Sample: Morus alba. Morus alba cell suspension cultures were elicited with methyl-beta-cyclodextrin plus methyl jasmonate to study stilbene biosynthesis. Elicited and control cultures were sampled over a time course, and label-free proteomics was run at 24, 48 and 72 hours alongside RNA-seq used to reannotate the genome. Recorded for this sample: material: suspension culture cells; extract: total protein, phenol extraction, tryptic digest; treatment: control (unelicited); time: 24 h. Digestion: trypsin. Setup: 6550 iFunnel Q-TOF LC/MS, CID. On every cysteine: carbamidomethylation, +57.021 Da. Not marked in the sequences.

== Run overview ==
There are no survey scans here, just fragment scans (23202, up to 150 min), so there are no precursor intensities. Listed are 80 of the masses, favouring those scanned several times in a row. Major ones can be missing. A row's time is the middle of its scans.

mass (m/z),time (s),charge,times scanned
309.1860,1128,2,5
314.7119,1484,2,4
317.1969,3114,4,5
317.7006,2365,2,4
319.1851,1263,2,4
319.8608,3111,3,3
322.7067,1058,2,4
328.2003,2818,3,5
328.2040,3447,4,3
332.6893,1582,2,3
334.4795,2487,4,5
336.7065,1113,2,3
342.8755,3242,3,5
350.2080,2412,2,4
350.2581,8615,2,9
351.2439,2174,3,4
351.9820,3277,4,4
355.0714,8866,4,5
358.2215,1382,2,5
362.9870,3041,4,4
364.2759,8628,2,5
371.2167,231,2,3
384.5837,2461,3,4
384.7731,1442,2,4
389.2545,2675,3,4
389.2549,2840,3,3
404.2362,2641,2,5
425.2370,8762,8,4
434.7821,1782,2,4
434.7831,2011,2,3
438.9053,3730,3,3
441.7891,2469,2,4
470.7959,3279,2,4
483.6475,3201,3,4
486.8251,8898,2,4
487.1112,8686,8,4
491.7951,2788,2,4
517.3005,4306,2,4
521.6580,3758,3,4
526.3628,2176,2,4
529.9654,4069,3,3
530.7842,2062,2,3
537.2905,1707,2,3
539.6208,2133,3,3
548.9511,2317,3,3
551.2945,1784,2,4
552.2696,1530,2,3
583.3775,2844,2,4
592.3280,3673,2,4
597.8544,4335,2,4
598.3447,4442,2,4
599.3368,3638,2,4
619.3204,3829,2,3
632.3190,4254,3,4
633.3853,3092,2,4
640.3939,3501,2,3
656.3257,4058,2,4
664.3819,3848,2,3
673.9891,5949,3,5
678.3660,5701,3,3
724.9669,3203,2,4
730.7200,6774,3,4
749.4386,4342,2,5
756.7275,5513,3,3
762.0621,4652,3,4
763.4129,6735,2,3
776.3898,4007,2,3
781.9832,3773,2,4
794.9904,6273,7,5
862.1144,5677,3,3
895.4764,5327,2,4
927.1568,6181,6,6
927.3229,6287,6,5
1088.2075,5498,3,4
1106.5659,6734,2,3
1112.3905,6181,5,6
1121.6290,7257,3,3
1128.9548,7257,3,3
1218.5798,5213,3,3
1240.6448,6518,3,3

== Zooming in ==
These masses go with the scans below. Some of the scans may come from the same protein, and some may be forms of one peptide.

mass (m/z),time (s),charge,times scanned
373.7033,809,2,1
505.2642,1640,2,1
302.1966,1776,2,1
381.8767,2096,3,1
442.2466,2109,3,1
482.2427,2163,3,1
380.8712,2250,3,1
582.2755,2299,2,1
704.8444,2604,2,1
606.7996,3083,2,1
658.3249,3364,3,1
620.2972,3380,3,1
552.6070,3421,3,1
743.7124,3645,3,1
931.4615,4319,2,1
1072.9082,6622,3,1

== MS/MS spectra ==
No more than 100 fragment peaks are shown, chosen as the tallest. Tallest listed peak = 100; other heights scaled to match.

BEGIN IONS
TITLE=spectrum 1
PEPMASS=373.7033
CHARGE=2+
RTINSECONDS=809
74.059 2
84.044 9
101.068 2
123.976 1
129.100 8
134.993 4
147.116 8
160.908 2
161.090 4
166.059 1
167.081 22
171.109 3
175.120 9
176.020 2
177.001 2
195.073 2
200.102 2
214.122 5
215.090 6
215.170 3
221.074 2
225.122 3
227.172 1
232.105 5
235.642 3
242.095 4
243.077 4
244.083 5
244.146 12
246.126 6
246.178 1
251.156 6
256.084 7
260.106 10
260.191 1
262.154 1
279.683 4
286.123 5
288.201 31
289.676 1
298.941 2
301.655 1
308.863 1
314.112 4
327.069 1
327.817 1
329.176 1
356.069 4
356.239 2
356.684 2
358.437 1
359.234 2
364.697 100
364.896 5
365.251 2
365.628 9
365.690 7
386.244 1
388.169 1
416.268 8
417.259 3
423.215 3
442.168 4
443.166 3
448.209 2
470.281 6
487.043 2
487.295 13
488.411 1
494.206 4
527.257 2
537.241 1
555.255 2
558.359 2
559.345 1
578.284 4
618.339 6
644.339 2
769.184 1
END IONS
Annotated peaks: 175.120 = y1 +R | 416.268 = y4 +VAA | 487.295 = y5 +A | 618.339 = y6 +M | 260.106 = b2 +QM | 470.281 = y5-NH3 | 235.642 = y5-NH3²⁺ | 242.095 = b2-H2O | 243.077 = b2-NH3 | 314.112 = b3-NH3 | 555.255 = b6-NH3 | 364.697 = precursor-H2O²⁺ | 84.044 = imm. Q-NH3
Top candidate: QMAVAAR (uncertain)

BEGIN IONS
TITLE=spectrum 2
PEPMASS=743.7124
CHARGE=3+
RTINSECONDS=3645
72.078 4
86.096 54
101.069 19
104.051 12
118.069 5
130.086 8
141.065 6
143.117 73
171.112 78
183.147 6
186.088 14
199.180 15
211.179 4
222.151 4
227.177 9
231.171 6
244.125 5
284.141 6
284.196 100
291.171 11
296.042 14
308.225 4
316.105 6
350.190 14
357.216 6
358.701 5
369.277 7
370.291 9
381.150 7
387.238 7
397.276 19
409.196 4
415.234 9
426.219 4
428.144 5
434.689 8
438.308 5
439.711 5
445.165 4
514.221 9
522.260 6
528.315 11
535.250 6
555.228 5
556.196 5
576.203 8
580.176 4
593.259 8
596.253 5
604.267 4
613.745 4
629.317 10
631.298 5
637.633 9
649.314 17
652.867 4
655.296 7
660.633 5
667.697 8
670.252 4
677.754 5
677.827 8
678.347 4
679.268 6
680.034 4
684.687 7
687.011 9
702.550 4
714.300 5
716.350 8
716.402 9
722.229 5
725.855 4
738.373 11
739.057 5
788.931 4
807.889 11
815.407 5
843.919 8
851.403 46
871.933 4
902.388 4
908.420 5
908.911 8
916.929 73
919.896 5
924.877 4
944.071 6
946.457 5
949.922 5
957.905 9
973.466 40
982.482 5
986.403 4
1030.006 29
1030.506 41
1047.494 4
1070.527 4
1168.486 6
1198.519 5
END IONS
Annotated peaks: 716.402 = y6 | 358.701 = y6²⁺ | 946.457 = y8 +DD | 1047.494 = y9 +T | 629.317 = y11²⁺ +PL | 807.889 = y14²⁺ +ENN | 851.403 = y15²⁺ +S | 916.929 = y16²⁺ +M | 973.466 = y17²⁺ +L | 649.314 = y17³⁺ | 1030.006 = y18²⁺ +L | 687.011 = y18³⁺ | 171.112 = b2 +AV | 284.196 = b3 +L | 397.276 = b4 +L | 528.315 = b5 +M | 130.086 = y1-NH3 | 350.190 = y6-NH3²⁺ | 677.827 = y12-NH3²⁺ | 908.420 = y16-NH3²⁺ | 1070.527 = y19-H2O²⁺ | 143.117 = a2 | 186.088 = internal QG | 445.165 = internal SENN | 72.078 = imm. V | 86.096 = imm. L/I | 101.069 = imm. Q | 104.051 = imm. M | 1030.506 = y18²⁺ isotope
Top candidate: AVLLMSENNPLTDDQGEVRK (probable)
Source protein: Peroxidase (L484_024421, W9SLL6, Morus notabilis)

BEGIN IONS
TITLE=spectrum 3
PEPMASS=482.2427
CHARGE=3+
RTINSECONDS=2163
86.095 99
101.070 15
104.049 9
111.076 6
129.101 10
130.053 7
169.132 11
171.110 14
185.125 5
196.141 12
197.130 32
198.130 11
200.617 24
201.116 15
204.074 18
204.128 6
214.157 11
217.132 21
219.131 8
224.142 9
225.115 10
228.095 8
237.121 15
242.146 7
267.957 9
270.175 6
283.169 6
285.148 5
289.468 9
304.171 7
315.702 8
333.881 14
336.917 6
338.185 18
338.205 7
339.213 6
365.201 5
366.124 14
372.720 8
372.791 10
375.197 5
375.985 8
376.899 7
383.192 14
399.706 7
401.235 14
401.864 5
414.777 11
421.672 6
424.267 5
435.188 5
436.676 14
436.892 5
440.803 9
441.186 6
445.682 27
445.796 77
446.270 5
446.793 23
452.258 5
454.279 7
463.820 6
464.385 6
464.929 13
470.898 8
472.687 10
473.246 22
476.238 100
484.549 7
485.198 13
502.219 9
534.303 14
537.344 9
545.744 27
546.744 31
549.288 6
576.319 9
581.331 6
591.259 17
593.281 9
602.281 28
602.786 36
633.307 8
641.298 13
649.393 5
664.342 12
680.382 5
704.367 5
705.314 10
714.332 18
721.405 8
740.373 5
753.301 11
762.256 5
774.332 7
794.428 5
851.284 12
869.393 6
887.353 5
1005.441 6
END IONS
Annotated peaks: 225.115 = y4²⁺ | 753.301 = y7 +SGC | 445.682 = y8²⁺ +H | 502.219 = y9²⁺ +L | 545.744 = y10²⁺ +S | 602.281 = y11²⁺ +L | 242.146 = b2 +QI | 129.101 = y1-H2O | 436.676 = y8-H2O²⁺ | 593.281 = y11-H2O²⁺ | 224.142 = b2-H2O | 338.205 = b3-NH3 | 537.344 = b5-H2O | 641.298 = b12-NH3²⁺ | 101.070 = a1 | 214.157 = a2 | 476.238 = precursor-H2O³⁺ | 86.095 = imm. L/I | 602.786 = y11²⁺ isotope
Top candidate: QILSLHSGCNMGK (probable)
Source protein: phosphoenolpyruvate carboxykinase (ATP) (L484_025529, W9RZL3, Morus notabilis)

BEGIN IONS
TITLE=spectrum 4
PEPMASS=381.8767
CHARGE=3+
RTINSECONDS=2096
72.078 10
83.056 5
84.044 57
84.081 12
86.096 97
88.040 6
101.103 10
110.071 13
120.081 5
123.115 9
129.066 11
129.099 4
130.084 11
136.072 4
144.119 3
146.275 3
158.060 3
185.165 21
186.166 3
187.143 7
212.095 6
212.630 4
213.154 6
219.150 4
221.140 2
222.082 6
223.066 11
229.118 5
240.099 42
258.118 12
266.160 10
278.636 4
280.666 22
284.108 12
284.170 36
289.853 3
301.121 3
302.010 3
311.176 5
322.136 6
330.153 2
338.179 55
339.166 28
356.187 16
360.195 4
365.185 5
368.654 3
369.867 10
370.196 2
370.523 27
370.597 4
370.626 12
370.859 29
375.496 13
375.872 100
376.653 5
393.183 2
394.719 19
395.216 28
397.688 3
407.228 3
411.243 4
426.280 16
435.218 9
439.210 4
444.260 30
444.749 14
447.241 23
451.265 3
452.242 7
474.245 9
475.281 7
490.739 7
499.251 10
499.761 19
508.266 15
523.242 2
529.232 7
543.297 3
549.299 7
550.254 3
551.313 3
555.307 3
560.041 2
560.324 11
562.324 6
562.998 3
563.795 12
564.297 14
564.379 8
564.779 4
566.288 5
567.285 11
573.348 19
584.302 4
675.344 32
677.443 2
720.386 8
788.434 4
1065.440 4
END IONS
Annotated peaks: 284.170 = y2 +HK | 447.241 = y3 +Y | 560.324 = y4 +L | 280.666 = y4²⁺ | 675.344 = y5 +N(deam) | 338.179 = y5²⁺ | 788.434 = y6 +I | 394.719 = y6²⁺ | 444.260 = y7²⁺ +V | 356.187 = b3 +QQV | 584.302 = b5 +IN(deam) | 499.251 = b8²⁺ +LYH | 130.084 = y1-NH3 | 266.160 = y2-H2O | 543.297 = y4-NH3 | 499.761 = y8-NH3²⁺ | 240.099 = b2-NH3 | 339.166 = b3-NH3 | 451.265 = b4-H2O | 452.242 = b4-NH3 | 566.288 = b5-H2O | 567.285 = b5-NH3 | 490.739 = b8-NH3²⁺ | 375.872 = precursor-H2O³⁺ | 229.118 = internal IN(deam) | 72.078 = imm. V | 84.044 = imm. Q-NH3 | 84.081 = imm. K-NH3 | 86.096 = imm. L/I | 110.071 = imm. H
Top candidate: QQVIN(deam)LYHK (secure)
Source protein: Peroxidase (L484_024421, W9SLL6, Morus notabilis)

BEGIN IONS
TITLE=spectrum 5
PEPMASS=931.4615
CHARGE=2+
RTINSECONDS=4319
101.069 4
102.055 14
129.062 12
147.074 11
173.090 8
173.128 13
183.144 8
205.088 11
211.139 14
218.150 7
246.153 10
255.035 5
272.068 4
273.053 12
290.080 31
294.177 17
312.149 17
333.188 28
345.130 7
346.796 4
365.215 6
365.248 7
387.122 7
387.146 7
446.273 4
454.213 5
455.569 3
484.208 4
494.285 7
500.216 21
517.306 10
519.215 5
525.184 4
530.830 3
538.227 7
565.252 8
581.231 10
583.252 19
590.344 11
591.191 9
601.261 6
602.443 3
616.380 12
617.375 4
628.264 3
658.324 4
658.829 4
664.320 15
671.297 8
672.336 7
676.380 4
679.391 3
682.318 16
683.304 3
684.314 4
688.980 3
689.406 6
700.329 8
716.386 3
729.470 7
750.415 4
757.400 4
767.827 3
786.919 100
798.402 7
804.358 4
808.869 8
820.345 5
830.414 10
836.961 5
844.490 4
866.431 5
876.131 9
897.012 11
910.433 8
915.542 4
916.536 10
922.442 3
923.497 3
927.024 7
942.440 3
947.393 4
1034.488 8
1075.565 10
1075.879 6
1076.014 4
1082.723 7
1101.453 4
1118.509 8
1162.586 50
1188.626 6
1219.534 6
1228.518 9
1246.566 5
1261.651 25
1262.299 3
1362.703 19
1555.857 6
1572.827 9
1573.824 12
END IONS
Annotated peaks: -
Top candidate: not identified

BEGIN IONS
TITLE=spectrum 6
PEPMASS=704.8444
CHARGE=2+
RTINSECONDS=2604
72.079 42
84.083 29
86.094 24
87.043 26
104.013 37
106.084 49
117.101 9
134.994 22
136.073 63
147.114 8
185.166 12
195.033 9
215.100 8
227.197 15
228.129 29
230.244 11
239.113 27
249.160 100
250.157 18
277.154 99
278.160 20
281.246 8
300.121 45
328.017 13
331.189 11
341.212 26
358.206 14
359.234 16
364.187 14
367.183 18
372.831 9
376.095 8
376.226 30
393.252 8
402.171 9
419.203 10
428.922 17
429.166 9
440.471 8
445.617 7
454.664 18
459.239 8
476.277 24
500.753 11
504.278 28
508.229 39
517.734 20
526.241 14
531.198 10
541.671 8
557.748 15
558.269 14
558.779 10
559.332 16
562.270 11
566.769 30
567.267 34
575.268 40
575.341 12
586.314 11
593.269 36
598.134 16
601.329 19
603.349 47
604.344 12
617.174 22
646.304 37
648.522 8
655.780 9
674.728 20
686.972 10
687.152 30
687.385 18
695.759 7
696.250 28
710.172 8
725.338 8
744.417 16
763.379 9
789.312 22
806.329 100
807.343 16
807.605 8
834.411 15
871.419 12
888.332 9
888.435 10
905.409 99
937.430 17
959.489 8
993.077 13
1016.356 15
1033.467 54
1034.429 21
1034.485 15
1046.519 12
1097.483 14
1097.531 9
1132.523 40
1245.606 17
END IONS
Annotated peaks: 147.114 = y1 +K | 575.268 = y5 | 646.304 = y6 +A | 806.329 = y7 +C | 905.409 = y8 +V | 1033.467 = y9 +Q | 1132.523 = y10 +V | 566.769 = y10²⁺ | 1245.606 = y11 +I | 277.154 = b2 +YI | 376.226 = b3 +V | 504.278 = b4 +Q | 603.349 = b5 +V | 763.379 = b6 +C | 834.411 = b7 +A | 789.312 = y7-NH3 | 508.229 = y9-H2O²⁺ | 358.206 = b3-H2O | 586.314 = b5-NH3 | 249.160 = a2 | 300.121 = internal PDS | 72.079 = imm. V | 86.094 = imm. L/I | 136.073 = imm. Y | 567.267 = y10²⁺ isotope
Top candidate: YIVQVCAPDSEK (secure)
Source protein: 5'-nucleotidase surE (L484_004451, W9QLZ8, Morus notabilis)

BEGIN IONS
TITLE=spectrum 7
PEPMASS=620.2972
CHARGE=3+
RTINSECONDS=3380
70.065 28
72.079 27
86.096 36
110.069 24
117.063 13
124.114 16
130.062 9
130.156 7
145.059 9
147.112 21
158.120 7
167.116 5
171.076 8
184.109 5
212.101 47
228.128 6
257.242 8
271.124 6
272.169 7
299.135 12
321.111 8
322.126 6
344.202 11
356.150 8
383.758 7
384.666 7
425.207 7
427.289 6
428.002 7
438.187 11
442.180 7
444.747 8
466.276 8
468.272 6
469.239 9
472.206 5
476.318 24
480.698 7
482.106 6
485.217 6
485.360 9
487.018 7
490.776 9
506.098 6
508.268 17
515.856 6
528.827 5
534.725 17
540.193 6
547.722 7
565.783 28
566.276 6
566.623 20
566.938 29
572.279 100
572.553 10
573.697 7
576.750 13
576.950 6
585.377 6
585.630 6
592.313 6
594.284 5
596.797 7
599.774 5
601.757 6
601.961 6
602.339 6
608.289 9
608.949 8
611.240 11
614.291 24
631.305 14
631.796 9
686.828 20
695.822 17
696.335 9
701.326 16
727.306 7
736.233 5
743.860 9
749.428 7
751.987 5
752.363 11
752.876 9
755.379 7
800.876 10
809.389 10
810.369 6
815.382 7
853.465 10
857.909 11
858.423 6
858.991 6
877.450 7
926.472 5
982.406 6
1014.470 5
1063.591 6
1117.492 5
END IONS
Annotated peaks: 749.428 = y6 | 508.268 = y8²⁺ +EH | 565.783 = y9²⁺ +D | 631.305 = y10²⁺ +M | 695.822 = y11²⁺ +E | 752.363 = y12²⁺ +I | 809.389 = y13²⁺ +N | 857.909 = y14²⁺ +P | 572.279 = y14³⁺ | 145.059 = b2 +GS | 356.150 = b4 +PN | 469.239 = b5 +I | 686.828 = y11-H2O²⁺ | 743.860 = y12-NH3²⁺ | 800.876 = y13-NH3²⁺ | 614.291 = precursor-H2O³⁺ | 299.135 = internal SPN | 70.065 = imm. P | 72.079 = imm. V | 86.096 = imm. L/I | 110.069 = imm. H
Top candidate: GSPNIEMDEHTFLVNR (secure)
Source protein: phosphoenolpyruvate carboxykinase (ATP) (L484_025529, W9RZL3, Morus notabilis)

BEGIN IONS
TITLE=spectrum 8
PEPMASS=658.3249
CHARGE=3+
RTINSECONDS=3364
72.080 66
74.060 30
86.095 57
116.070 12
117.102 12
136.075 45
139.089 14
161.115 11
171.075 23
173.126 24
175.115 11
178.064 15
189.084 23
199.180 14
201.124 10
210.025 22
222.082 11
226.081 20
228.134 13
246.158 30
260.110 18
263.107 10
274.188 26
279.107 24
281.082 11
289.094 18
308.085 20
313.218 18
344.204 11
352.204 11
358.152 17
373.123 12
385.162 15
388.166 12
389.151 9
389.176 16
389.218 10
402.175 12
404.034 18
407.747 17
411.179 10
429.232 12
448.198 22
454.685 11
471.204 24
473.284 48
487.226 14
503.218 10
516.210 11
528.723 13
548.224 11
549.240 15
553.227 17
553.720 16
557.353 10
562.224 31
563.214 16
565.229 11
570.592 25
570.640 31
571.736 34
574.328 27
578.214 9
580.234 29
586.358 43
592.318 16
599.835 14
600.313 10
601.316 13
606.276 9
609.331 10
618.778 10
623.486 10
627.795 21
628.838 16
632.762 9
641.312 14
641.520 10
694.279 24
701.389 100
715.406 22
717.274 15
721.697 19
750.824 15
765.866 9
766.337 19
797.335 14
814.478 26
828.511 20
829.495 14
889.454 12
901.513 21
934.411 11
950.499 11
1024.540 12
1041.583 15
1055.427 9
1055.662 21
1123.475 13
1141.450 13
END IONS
Annotated peaks: 246.158 = y2 +AR | 473.284 = y4 +NL | 586.358 = y5 +L | 701.389 = y6 +D | 814.478 = y7 +I | 407.747 = y7²⁺ | 901.513 = y8 +S | 402.175 = b3 +YTH | 565.229 = b4 +Y | 797.335 = b6 +MT | 580.234 = b10²⁺ | 750.824 = b13²⁺ +IDL | 1141.450 = b10-H2O | 429.232 = internal SIDL | 74.060 = imm. T | 86.095 = imm. L/I | 136.075 = imm. Y
Top candidate: YTHYMTSSTSIDLNLAR (secure)
Source protein: phosphoenolpyruvate carboxykinase (ATP) (L484_025529, W9RZL3, Morus notabilis)

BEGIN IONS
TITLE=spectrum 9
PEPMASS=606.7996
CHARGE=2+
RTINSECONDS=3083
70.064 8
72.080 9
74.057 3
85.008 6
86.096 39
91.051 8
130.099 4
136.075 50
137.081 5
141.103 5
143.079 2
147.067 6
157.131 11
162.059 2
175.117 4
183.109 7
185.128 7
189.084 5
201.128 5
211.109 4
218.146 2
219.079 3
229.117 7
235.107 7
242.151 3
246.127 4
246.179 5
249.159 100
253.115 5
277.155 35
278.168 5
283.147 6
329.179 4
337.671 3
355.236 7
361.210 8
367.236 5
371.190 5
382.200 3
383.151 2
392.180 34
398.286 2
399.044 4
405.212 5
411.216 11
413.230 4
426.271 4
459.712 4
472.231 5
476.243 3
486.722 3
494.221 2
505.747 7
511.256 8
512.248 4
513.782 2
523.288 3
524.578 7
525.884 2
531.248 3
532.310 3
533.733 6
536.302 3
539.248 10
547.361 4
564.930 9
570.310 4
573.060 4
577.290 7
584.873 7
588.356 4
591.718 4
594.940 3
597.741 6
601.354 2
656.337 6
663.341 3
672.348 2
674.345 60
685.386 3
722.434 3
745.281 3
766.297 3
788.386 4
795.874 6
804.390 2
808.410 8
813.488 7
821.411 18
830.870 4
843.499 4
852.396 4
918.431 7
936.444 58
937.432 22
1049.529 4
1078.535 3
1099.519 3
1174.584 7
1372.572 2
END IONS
Annotated peaks: 175.117 = y1 +R | 476.243 = y4 +DSV | 577.290 = y5 +T | 674.345 = y6 +P | 337.671 = y6²⁺ | 821.411 = y7 +F | 411.216 = y7²⁺ | 936.444 = y8 +D | 1049.529 = y9 +I | 277.155 = b2 +YI | 392.180 = b3 +D | 539.248 = b4 +F | 656.337 = y6-H2O | 804.390 = y7-NH3 | 918.431 = y8-H2O | 459.712 = y8-H2O²⁺ | 249.159 = a2 | 511.256 = a4 | 229.117 = internal ID | 70.064 = imm. P | 72.080 = imm. V | 86.096 = imm. L/I | 136.075 = imm. Y
Top candidate: YIDFPTDSVR (secure)
Source protein: Inosine-5'-monophosphate dehydrogenase (L484_019247, W9RD41, Morus notabilis)

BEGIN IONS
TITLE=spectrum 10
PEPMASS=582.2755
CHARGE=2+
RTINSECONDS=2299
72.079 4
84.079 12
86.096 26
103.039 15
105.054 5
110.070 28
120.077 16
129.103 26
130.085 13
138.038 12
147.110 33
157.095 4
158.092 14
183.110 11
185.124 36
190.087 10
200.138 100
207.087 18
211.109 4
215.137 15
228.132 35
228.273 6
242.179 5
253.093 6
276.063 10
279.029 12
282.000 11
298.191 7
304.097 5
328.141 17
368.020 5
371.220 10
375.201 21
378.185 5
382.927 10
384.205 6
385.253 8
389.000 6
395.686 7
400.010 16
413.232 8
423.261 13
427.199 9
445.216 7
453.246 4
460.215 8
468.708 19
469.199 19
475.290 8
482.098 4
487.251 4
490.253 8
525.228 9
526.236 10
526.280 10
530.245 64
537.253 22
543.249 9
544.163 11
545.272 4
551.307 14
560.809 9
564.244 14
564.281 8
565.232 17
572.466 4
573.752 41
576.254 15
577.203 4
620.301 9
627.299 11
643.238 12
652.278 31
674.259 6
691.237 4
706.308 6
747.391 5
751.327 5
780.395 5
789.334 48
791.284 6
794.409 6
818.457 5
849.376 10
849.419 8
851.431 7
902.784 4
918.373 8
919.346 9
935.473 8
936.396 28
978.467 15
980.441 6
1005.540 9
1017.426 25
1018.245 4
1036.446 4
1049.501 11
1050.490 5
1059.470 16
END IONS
Annotated peaks: 147.110 = y1 +K | 537.253 = y4 +CMV | 652.278 = y5 +D | 789.334 = y6 +H | 936.396 = y7 +F | 468.708 = y7²⁺ | 1049.501 = y8 +L | 228.132 = b2 +NL | 375.201 = b3 +F | 627.299 = b5 +HD | 918.373 = b7 +CM | 1017.426 = b8 +V | 129.103 = y1-H2O | 130.085 = y1-NH3 | 211.109 = b2-NH3 | 200.138 = a2 | 573.752 = precursor-NH3²⁺ | 544.163 = internal HDCM | 72.079 = imm. V | 86.096 = imm. L/I | 110.070 = imm. H
Top candidate: NLFHDCMVK (probable)
Source protein: Peroxidase (L484_024421, W9SLL6, Morus notabilis)

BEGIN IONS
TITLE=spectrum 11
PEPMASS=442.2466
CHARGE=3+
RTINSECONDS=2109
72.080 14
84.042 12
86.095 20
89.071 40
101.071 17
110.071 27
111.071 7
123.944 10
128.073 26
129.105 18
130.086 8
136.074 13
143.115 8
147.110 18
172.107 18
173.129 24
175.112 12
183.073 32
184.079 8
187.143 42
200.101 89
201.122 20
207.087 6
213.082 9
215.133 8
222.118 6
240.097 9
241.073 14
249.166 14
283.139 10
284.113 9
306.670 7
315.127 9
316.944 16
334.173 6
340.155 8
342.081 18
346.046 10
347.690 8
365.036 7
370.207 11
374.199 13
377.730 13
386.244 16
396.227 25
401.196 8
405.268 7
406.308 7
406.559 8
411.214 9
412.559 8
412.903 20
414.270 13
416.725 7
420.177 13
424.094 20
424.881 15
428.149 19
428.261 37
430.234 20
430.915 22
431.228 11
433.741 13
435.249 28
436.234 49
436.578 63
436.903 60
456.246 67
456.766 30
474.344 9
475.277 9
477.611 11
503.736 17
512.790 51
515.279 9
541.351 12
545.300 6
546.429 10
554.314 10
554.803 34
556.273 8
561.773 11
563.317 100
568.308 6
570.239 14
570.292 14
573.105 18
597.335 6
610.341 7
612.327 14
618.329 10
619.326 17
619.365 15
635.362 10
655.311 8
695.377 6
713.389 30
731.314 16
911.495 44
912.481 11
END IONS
Annotated peaks: 147.110 = y1 +K | 475.277 = y4 +SLQ | 306.670 = y5²⁺ +H | 911.495 = y8 +GEL | 456.246 = y8²⁺ | 512.790 = y9²⁺ +L | 563.317 = y10²⁺ +T | 200.101 = b2 +AQ | 713.389 = b7 | 130.086 = y1-NH3 | 554.314 = y10-H2O²⁺ | 554.803 = y10-NH3²⁺ | 618.329 = y11-H2O²⁺ | 183.073 = b2-NH3 | 283.139 = b3-H2O | 396.227 = b4-H2O | 695.377 = b7-H2O | 416.725 = b8-H2O²⁺ | 172.107 = a2 | 436.234 = precursor-H2O³⁺ | 436.578 = precursor-NH3³⁺ | 86.095 = imm. L/I | 101.071 = imm. Q | 110.071 = imm. H
Top candidate: AQTLGELHSLQK (probable)
Source protein: phosphoenolpyruvate carboxykinase (ATP) (L484_025529, W9RZL3, Morus notabilis)

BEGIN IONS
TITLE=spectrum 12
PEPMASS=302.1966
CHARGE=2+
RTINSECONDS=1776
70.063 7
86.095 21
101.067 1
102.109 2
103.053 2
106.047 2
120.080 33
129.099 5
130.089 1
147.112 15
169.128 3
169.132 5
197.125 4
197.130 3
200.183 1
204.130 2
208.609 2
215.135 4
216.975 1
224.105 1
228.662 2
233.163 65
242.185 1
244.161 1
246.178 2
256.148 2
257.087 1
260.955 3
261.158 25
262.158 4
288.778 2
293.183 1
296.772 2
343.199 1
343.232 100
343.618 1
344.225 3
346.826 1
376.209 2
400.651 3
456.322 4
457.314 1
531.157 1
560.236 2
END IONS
Annotated peaks: -
Top candidate: no confident match

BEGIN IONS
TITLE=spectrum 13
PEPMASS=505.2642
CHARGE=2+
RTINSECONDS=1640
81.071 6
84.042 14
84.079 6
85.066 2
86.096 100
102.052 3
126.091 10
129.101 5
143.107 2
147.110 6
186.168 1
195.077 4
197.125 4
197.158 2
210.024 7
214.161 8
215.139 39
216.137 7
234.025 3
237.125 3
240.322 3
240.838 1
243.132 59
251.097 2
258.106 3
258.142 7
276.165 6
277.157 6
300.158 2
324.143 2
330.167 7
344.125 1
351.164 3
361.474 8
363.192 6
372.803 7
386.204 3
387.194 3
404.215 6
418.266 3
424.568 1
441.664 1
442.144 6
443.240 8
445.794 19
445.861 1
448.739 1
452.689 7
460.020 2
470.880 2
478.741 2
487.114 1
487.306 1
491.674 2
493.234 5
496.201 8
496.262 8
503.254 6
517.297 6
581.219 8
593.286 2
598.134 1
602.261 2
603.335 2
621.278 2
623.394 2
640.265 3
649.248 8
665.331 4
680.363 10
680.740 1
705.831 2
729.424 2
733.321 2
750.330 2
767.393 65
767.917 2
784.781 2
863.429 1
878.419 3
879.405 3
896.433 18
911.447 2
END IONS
Annotated peaks: 147.110 = y1 +K | 404.215 = y3 +QE | 517.297 = y4 +L | 680.363 = y5 +Y | 767.393 = y6 +S | 896.433 = y7 +E | 243.132 = b2 +IE | 330.167 = b3 +S | 493.234 = b4 +Y | 863.429 = b7 +LQE | 129.101 = y1-H2O | 258.142 = y2-H2O | 386.204 = y3-H2O | 387.194 = y3-NH3 | 878.419 = y7-H2O | 879.405 = y7-NH3 | 215.139 = a2 | 496.262 = precursor-H2O²⁺ | 258.106 = internal QE | 277.157 = internal YL | 86.096 = imm. L/I
Top candidate: IESYLQEK (secure)
Source protein: Inosine-5'-monophosphate dehydrogenase (L484_019247, W9RD41, Morus notabilis)

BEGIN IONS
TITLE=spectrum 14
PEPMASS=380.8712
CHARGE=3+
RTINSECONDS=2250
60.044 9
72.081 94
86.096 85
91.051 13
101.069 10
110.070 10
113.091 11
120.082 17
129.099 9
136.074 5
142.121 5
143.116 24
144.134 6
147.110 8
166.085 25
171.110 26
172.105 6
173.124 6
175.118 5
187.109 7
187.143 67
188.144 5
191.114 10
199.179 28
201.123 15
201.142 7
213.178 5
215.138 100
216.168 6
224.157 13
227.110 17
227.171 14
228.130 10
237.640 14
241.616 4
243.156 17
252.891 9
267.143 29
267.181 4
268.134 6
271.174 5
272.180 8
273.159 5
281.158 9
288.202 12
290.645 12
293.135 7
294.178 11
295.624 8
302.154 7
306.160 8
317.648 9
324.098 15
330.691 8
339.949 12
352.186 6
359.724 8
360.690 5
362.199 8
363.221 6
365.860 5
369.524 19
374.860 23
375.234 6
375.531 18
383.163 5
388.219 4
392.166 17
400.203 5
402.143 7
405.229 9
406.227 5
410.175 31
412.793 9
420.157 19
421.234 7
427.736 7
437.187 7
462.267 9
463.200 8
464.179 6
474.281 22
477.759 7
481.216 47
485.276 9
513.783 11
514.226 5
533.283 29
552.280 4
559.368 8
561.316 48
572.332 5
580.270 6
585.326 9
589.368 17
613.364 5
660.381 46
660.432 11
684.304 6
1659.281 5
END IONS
Annotated peaks: 175.118 = y1 +R | 288.202 = y2 +I | 474.281 = y3 +W | 561.316 = y4 +S | 281.158 = y4²⁺ | 660.381 = y5 +V | 330.691 = y5²⁺ | 410.175 = b4 | 481.216 = b5 +A | 290.645 = b6²⁺ +V | 271.174 = y2-NH3 | 392.166 = b4-H2O | 463.200 = b5-H2O | 374.860 = precursor-H2O³⁺ | 60.044 = imm. S | 72.081 = imm. V | 86.096 = imm. L/I | 110.070 = imm. H
Top candidate: HGNTAVSWIR (secure)
Source protein: Peroxidase (L484_024421, W9SLL6, Morus notabilis)

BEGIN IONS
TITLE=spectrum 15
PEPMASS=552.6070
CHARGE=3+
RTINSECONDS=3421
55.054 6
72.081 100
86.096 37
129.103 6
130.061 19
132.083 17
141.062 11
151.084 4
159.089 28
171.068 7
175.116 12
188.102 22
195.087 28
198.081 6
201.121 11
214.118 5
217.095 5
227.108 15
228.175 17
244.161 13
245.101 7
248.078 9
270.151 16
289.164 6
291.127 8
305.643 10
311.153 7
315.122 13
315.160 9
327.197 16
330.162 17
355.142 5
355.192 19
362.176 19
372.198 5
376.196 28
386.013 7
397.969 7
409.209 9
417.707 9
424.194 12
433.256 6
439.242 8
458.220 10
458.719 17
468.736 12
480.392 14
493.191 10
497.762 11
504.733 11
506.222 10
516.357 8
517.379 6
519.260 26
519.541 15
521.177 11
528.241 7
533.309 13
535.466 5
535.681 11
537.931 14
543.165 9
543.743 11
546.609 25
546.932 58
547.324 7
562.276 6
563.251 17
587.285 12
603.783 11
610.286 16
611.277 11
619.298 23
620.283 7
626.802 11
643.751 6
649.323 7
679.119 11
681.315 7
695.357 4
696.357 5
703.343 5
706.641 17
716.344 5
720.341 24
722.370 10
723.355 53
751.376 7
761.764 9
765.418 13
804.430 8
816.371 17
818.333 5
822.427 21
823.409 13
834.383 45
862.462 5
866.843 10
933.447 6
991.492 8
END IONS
Annotated peaks: 175.116 = y1 +R | 289.164 = y3 +GG | 376.196 = y4 +S | 562.276 = y5 +W | 619.298 = y6 +G | 720.341 = y7 +T | 834.383 = y8 +N | 933.447 = y9 +V | 195.087 = b2 +HG | 424.194 = b5 +ATG | 305.643 = b6²⁺ +W | 723.355 = b7 +L | 362.176 = b7²⁺ | 822.427 = b8 +V | 468.736 = b9²⁺ +N | 519.260 = b10²⁺ +T | 816.371 = y8-H2O | 458.220 = y9-H2O²⁺ | 458.719 = y9-NH3²⁺ | 722.370 = y14-H2O²⁺ | 751.376 = y15-NH3²⁺ | 804.430 = b8-H2O | 695.357 = a7 | 546.609 = precursor-H2O³⁺ | 546.932 = precursor-NH3³⁺ | 214.118 = internal VN | 72.081 = imm. V | 86.096 = imm. L/I | 159.089 = imm. W
Top candidate: HGATGWLVNTGWSGGR (secure)
Source protein: phosphoenolpyruvate carboxykinase (ATP) (L484_025529, W9RZL3, Morus notabilis)

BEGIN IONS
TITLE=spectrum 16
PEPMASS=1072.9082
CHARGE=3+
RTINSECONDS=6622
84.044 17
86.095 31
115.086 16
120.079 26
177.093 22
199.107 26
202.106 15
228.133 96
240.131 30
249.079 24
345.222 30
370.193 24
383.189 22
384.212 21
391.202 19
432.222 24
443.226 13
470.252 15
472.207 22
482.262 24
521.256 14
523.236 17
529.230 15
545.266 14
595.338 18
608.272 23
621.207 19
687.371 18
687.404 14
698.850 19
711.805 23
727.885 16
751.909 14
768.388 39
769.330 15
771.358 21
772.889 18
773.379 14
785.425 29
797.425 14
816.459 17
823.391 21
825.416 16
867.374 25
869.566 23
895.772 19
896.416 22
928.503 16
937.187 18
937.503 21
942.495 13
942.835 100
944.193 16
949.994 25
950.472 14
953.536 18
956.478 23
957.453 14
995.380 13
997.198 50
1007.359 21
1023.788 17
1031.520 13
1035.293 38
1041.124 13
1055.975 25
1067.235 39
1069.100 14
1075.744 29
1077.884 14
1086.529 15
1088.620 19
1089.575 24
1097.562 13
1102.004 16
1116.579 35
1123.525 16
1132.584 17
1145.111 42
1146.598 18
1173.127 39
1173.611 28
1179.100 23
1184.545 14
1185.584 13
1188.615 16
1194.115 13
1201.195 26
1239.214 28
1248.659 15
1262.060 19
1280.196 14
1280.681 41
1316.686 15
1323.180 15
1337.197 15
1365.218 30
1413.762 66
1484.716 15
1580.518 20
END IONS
Annotated peaks: -
Top candidate: no reliable match

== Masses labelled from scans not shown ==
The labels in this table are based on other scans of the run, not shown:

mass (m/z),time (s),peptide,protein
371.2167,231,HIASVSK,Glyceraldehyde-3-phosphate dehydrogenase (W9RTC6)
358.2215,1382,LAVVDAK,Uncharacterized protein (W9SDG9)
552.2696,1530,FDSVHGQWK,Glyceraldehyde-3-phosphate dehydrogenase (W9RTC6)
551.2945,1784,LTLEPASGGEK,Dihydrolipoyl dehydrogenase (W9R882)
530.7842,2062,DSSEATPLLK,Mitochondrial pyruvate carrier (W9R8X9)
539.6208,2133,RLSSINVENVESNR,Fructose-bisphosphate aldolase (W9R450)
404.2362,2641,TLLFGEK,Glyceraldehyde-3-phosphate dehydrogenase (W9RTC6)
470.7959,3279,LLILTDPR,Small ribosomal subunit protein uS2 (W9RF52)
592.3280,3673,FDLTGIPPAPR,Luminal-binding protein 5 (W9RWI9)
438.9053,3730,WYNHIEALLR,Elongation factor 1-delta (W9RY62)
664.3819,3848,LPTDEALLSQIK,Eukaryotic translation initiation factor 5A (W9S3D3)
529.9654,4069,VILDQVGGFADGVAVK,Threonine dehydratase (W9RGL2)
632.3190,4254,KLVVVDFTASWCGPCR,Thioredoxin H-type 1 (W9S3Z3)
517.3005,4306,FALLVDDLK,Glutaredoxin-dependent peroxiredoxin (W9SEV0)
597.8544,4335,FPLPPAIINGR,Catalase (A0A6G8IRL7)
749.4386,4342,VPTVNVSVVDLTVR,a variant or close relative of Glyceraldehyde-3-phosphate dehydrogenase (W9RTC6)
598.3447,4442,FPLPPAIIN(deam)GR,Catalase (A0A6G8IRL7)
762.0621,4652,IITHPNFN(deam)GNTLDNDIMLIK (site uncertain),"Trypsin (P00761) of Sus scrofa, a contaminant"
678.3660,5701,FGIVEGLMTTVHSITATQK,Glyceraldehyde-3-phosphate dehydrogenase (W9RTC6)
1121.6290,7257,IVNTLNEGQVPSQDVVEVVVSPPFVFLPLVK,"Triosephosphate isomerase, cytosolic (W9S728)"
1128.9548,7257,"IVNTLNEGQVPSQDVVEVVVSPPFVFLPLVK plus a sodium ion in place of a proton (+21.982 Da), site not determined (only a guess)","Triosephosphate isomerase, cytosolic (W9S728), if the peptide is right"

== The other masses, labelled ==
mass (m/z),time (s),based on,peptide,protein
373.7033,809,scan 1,QMAVAAR (uncertain),-
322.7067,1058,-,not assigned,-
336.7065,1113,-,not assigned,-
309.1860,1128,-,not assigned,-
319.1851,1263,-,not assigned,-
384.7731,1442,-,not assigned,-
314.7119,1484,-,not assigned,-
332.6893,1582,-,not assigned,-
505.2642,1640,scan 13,IESYLQEK,Inosine-5'-monophosphate dehydrogenase (W9RD41)
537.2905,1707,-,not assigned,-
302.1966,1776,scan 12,not assigned,-
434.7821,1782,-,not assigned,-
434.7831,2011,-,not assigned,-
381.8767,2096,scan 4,QQVIN(deam)LYHK,Peroxidase (W9SLL6)
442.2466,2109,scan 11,AQTLGELHSLQK,phosphoenolpyruvate carboxykinase (ATP) (W9RZL3)
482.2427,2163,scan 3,QILSLHSGCNMGK,phosphoenolpyruvate carboxykinase (ATP) (W9RZL3)
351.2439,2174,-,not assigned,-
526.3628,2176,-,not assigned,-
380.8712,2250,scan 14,HGNTAVSWIR,Peroxidase (W9SLL6)
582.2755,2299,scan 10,NLFHDCMVK,Peroxidase (W9SLL6)
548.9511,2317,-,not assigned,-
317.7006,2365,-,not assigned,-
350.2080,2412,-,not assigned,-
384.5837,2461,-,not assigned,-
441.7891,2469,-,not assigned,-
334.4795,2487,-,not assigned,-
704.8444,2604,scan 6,YIVQVCAPDSEK,5'-nucleotidase surE (W9QLZ8)
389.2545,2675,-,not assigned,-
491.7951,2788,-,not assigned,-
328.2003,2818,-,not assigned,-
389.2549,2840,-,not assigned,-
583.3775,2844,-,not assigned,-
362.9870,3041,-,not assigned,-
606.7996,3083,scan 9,YIDFPTDSVR,Inosine-5'-monophosphate dehydrogenase (W9RD41)
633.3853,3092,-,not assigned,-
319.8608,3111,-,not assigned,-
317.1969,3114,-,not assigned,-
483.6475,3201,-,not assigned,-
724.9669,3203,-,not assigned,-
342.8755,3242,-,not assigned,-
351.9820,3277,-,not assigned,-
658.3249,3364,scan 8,YTHYMTSSTSIDLNLAR,phosphoenolpyruvate carboxykinase (ATP) (W9RZL3)
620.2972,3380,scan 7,GSPNIEMDEHTFLVNR,phosphoenolpyruvate carboxykinase (ATP) (W9RZL3)
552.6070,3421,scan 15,HGATGWLVNTGWSGGR,phosphoenolpyruvate carboxykinase (ATP) (W9RZL3)
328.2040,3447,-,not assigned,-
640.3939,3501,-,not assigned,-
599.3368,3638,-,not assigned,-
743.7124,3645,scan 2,AVLLMSENNPLTDDQGEVRK,Peroxidase (W9SLL6)
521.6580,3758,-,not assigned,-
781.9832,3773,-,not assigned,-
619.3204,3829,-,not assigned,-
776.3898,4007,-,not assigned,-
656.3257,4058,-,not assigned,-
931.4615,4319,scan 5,not assigned,-
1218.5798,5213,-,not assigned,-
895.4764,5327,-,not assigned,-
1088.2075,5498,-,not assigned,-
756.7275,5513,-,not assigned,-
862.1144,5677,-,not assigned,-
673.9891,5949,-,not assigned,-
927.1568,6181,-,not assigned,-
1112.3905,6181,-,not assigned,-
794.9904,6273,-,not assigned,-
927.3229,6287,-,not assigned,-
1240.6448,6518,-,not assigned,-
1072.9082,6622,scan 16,not assigned,-
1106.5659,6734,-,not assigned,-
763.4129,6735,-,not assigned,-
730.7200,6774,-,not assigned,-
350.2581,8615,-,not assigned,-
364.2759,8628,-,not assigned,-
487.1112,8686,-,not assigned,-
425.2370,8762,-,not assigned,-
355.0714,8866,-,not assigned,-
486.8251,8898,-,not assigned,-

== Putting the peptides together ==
- Scans 2, 4, 10 and 14: 4 peptides of Peroxidase (L484_024421, W9SLL6, Morus notabilis). These scans cover residues 49-76 and 302-321 of its 327 residues.
- Scans 3, 7, 8, 11 and 15: 5 peptides of phosphoenolpyruvate carboxykinase (ATP) (L484_025529, W9RZL3, Morus notabilis). These scans cover residues 45-56, 207-222, 298-314, 344-356 and 549-564 of its 667 residues.
- Scans 9 and 13: 2 peptides of Inosine-5'-monophosphate dehydrogenase (L484_019247, W9RD41, Morus notabilis). These scans cover residues 34-43 and 183-190 of its 500 residues.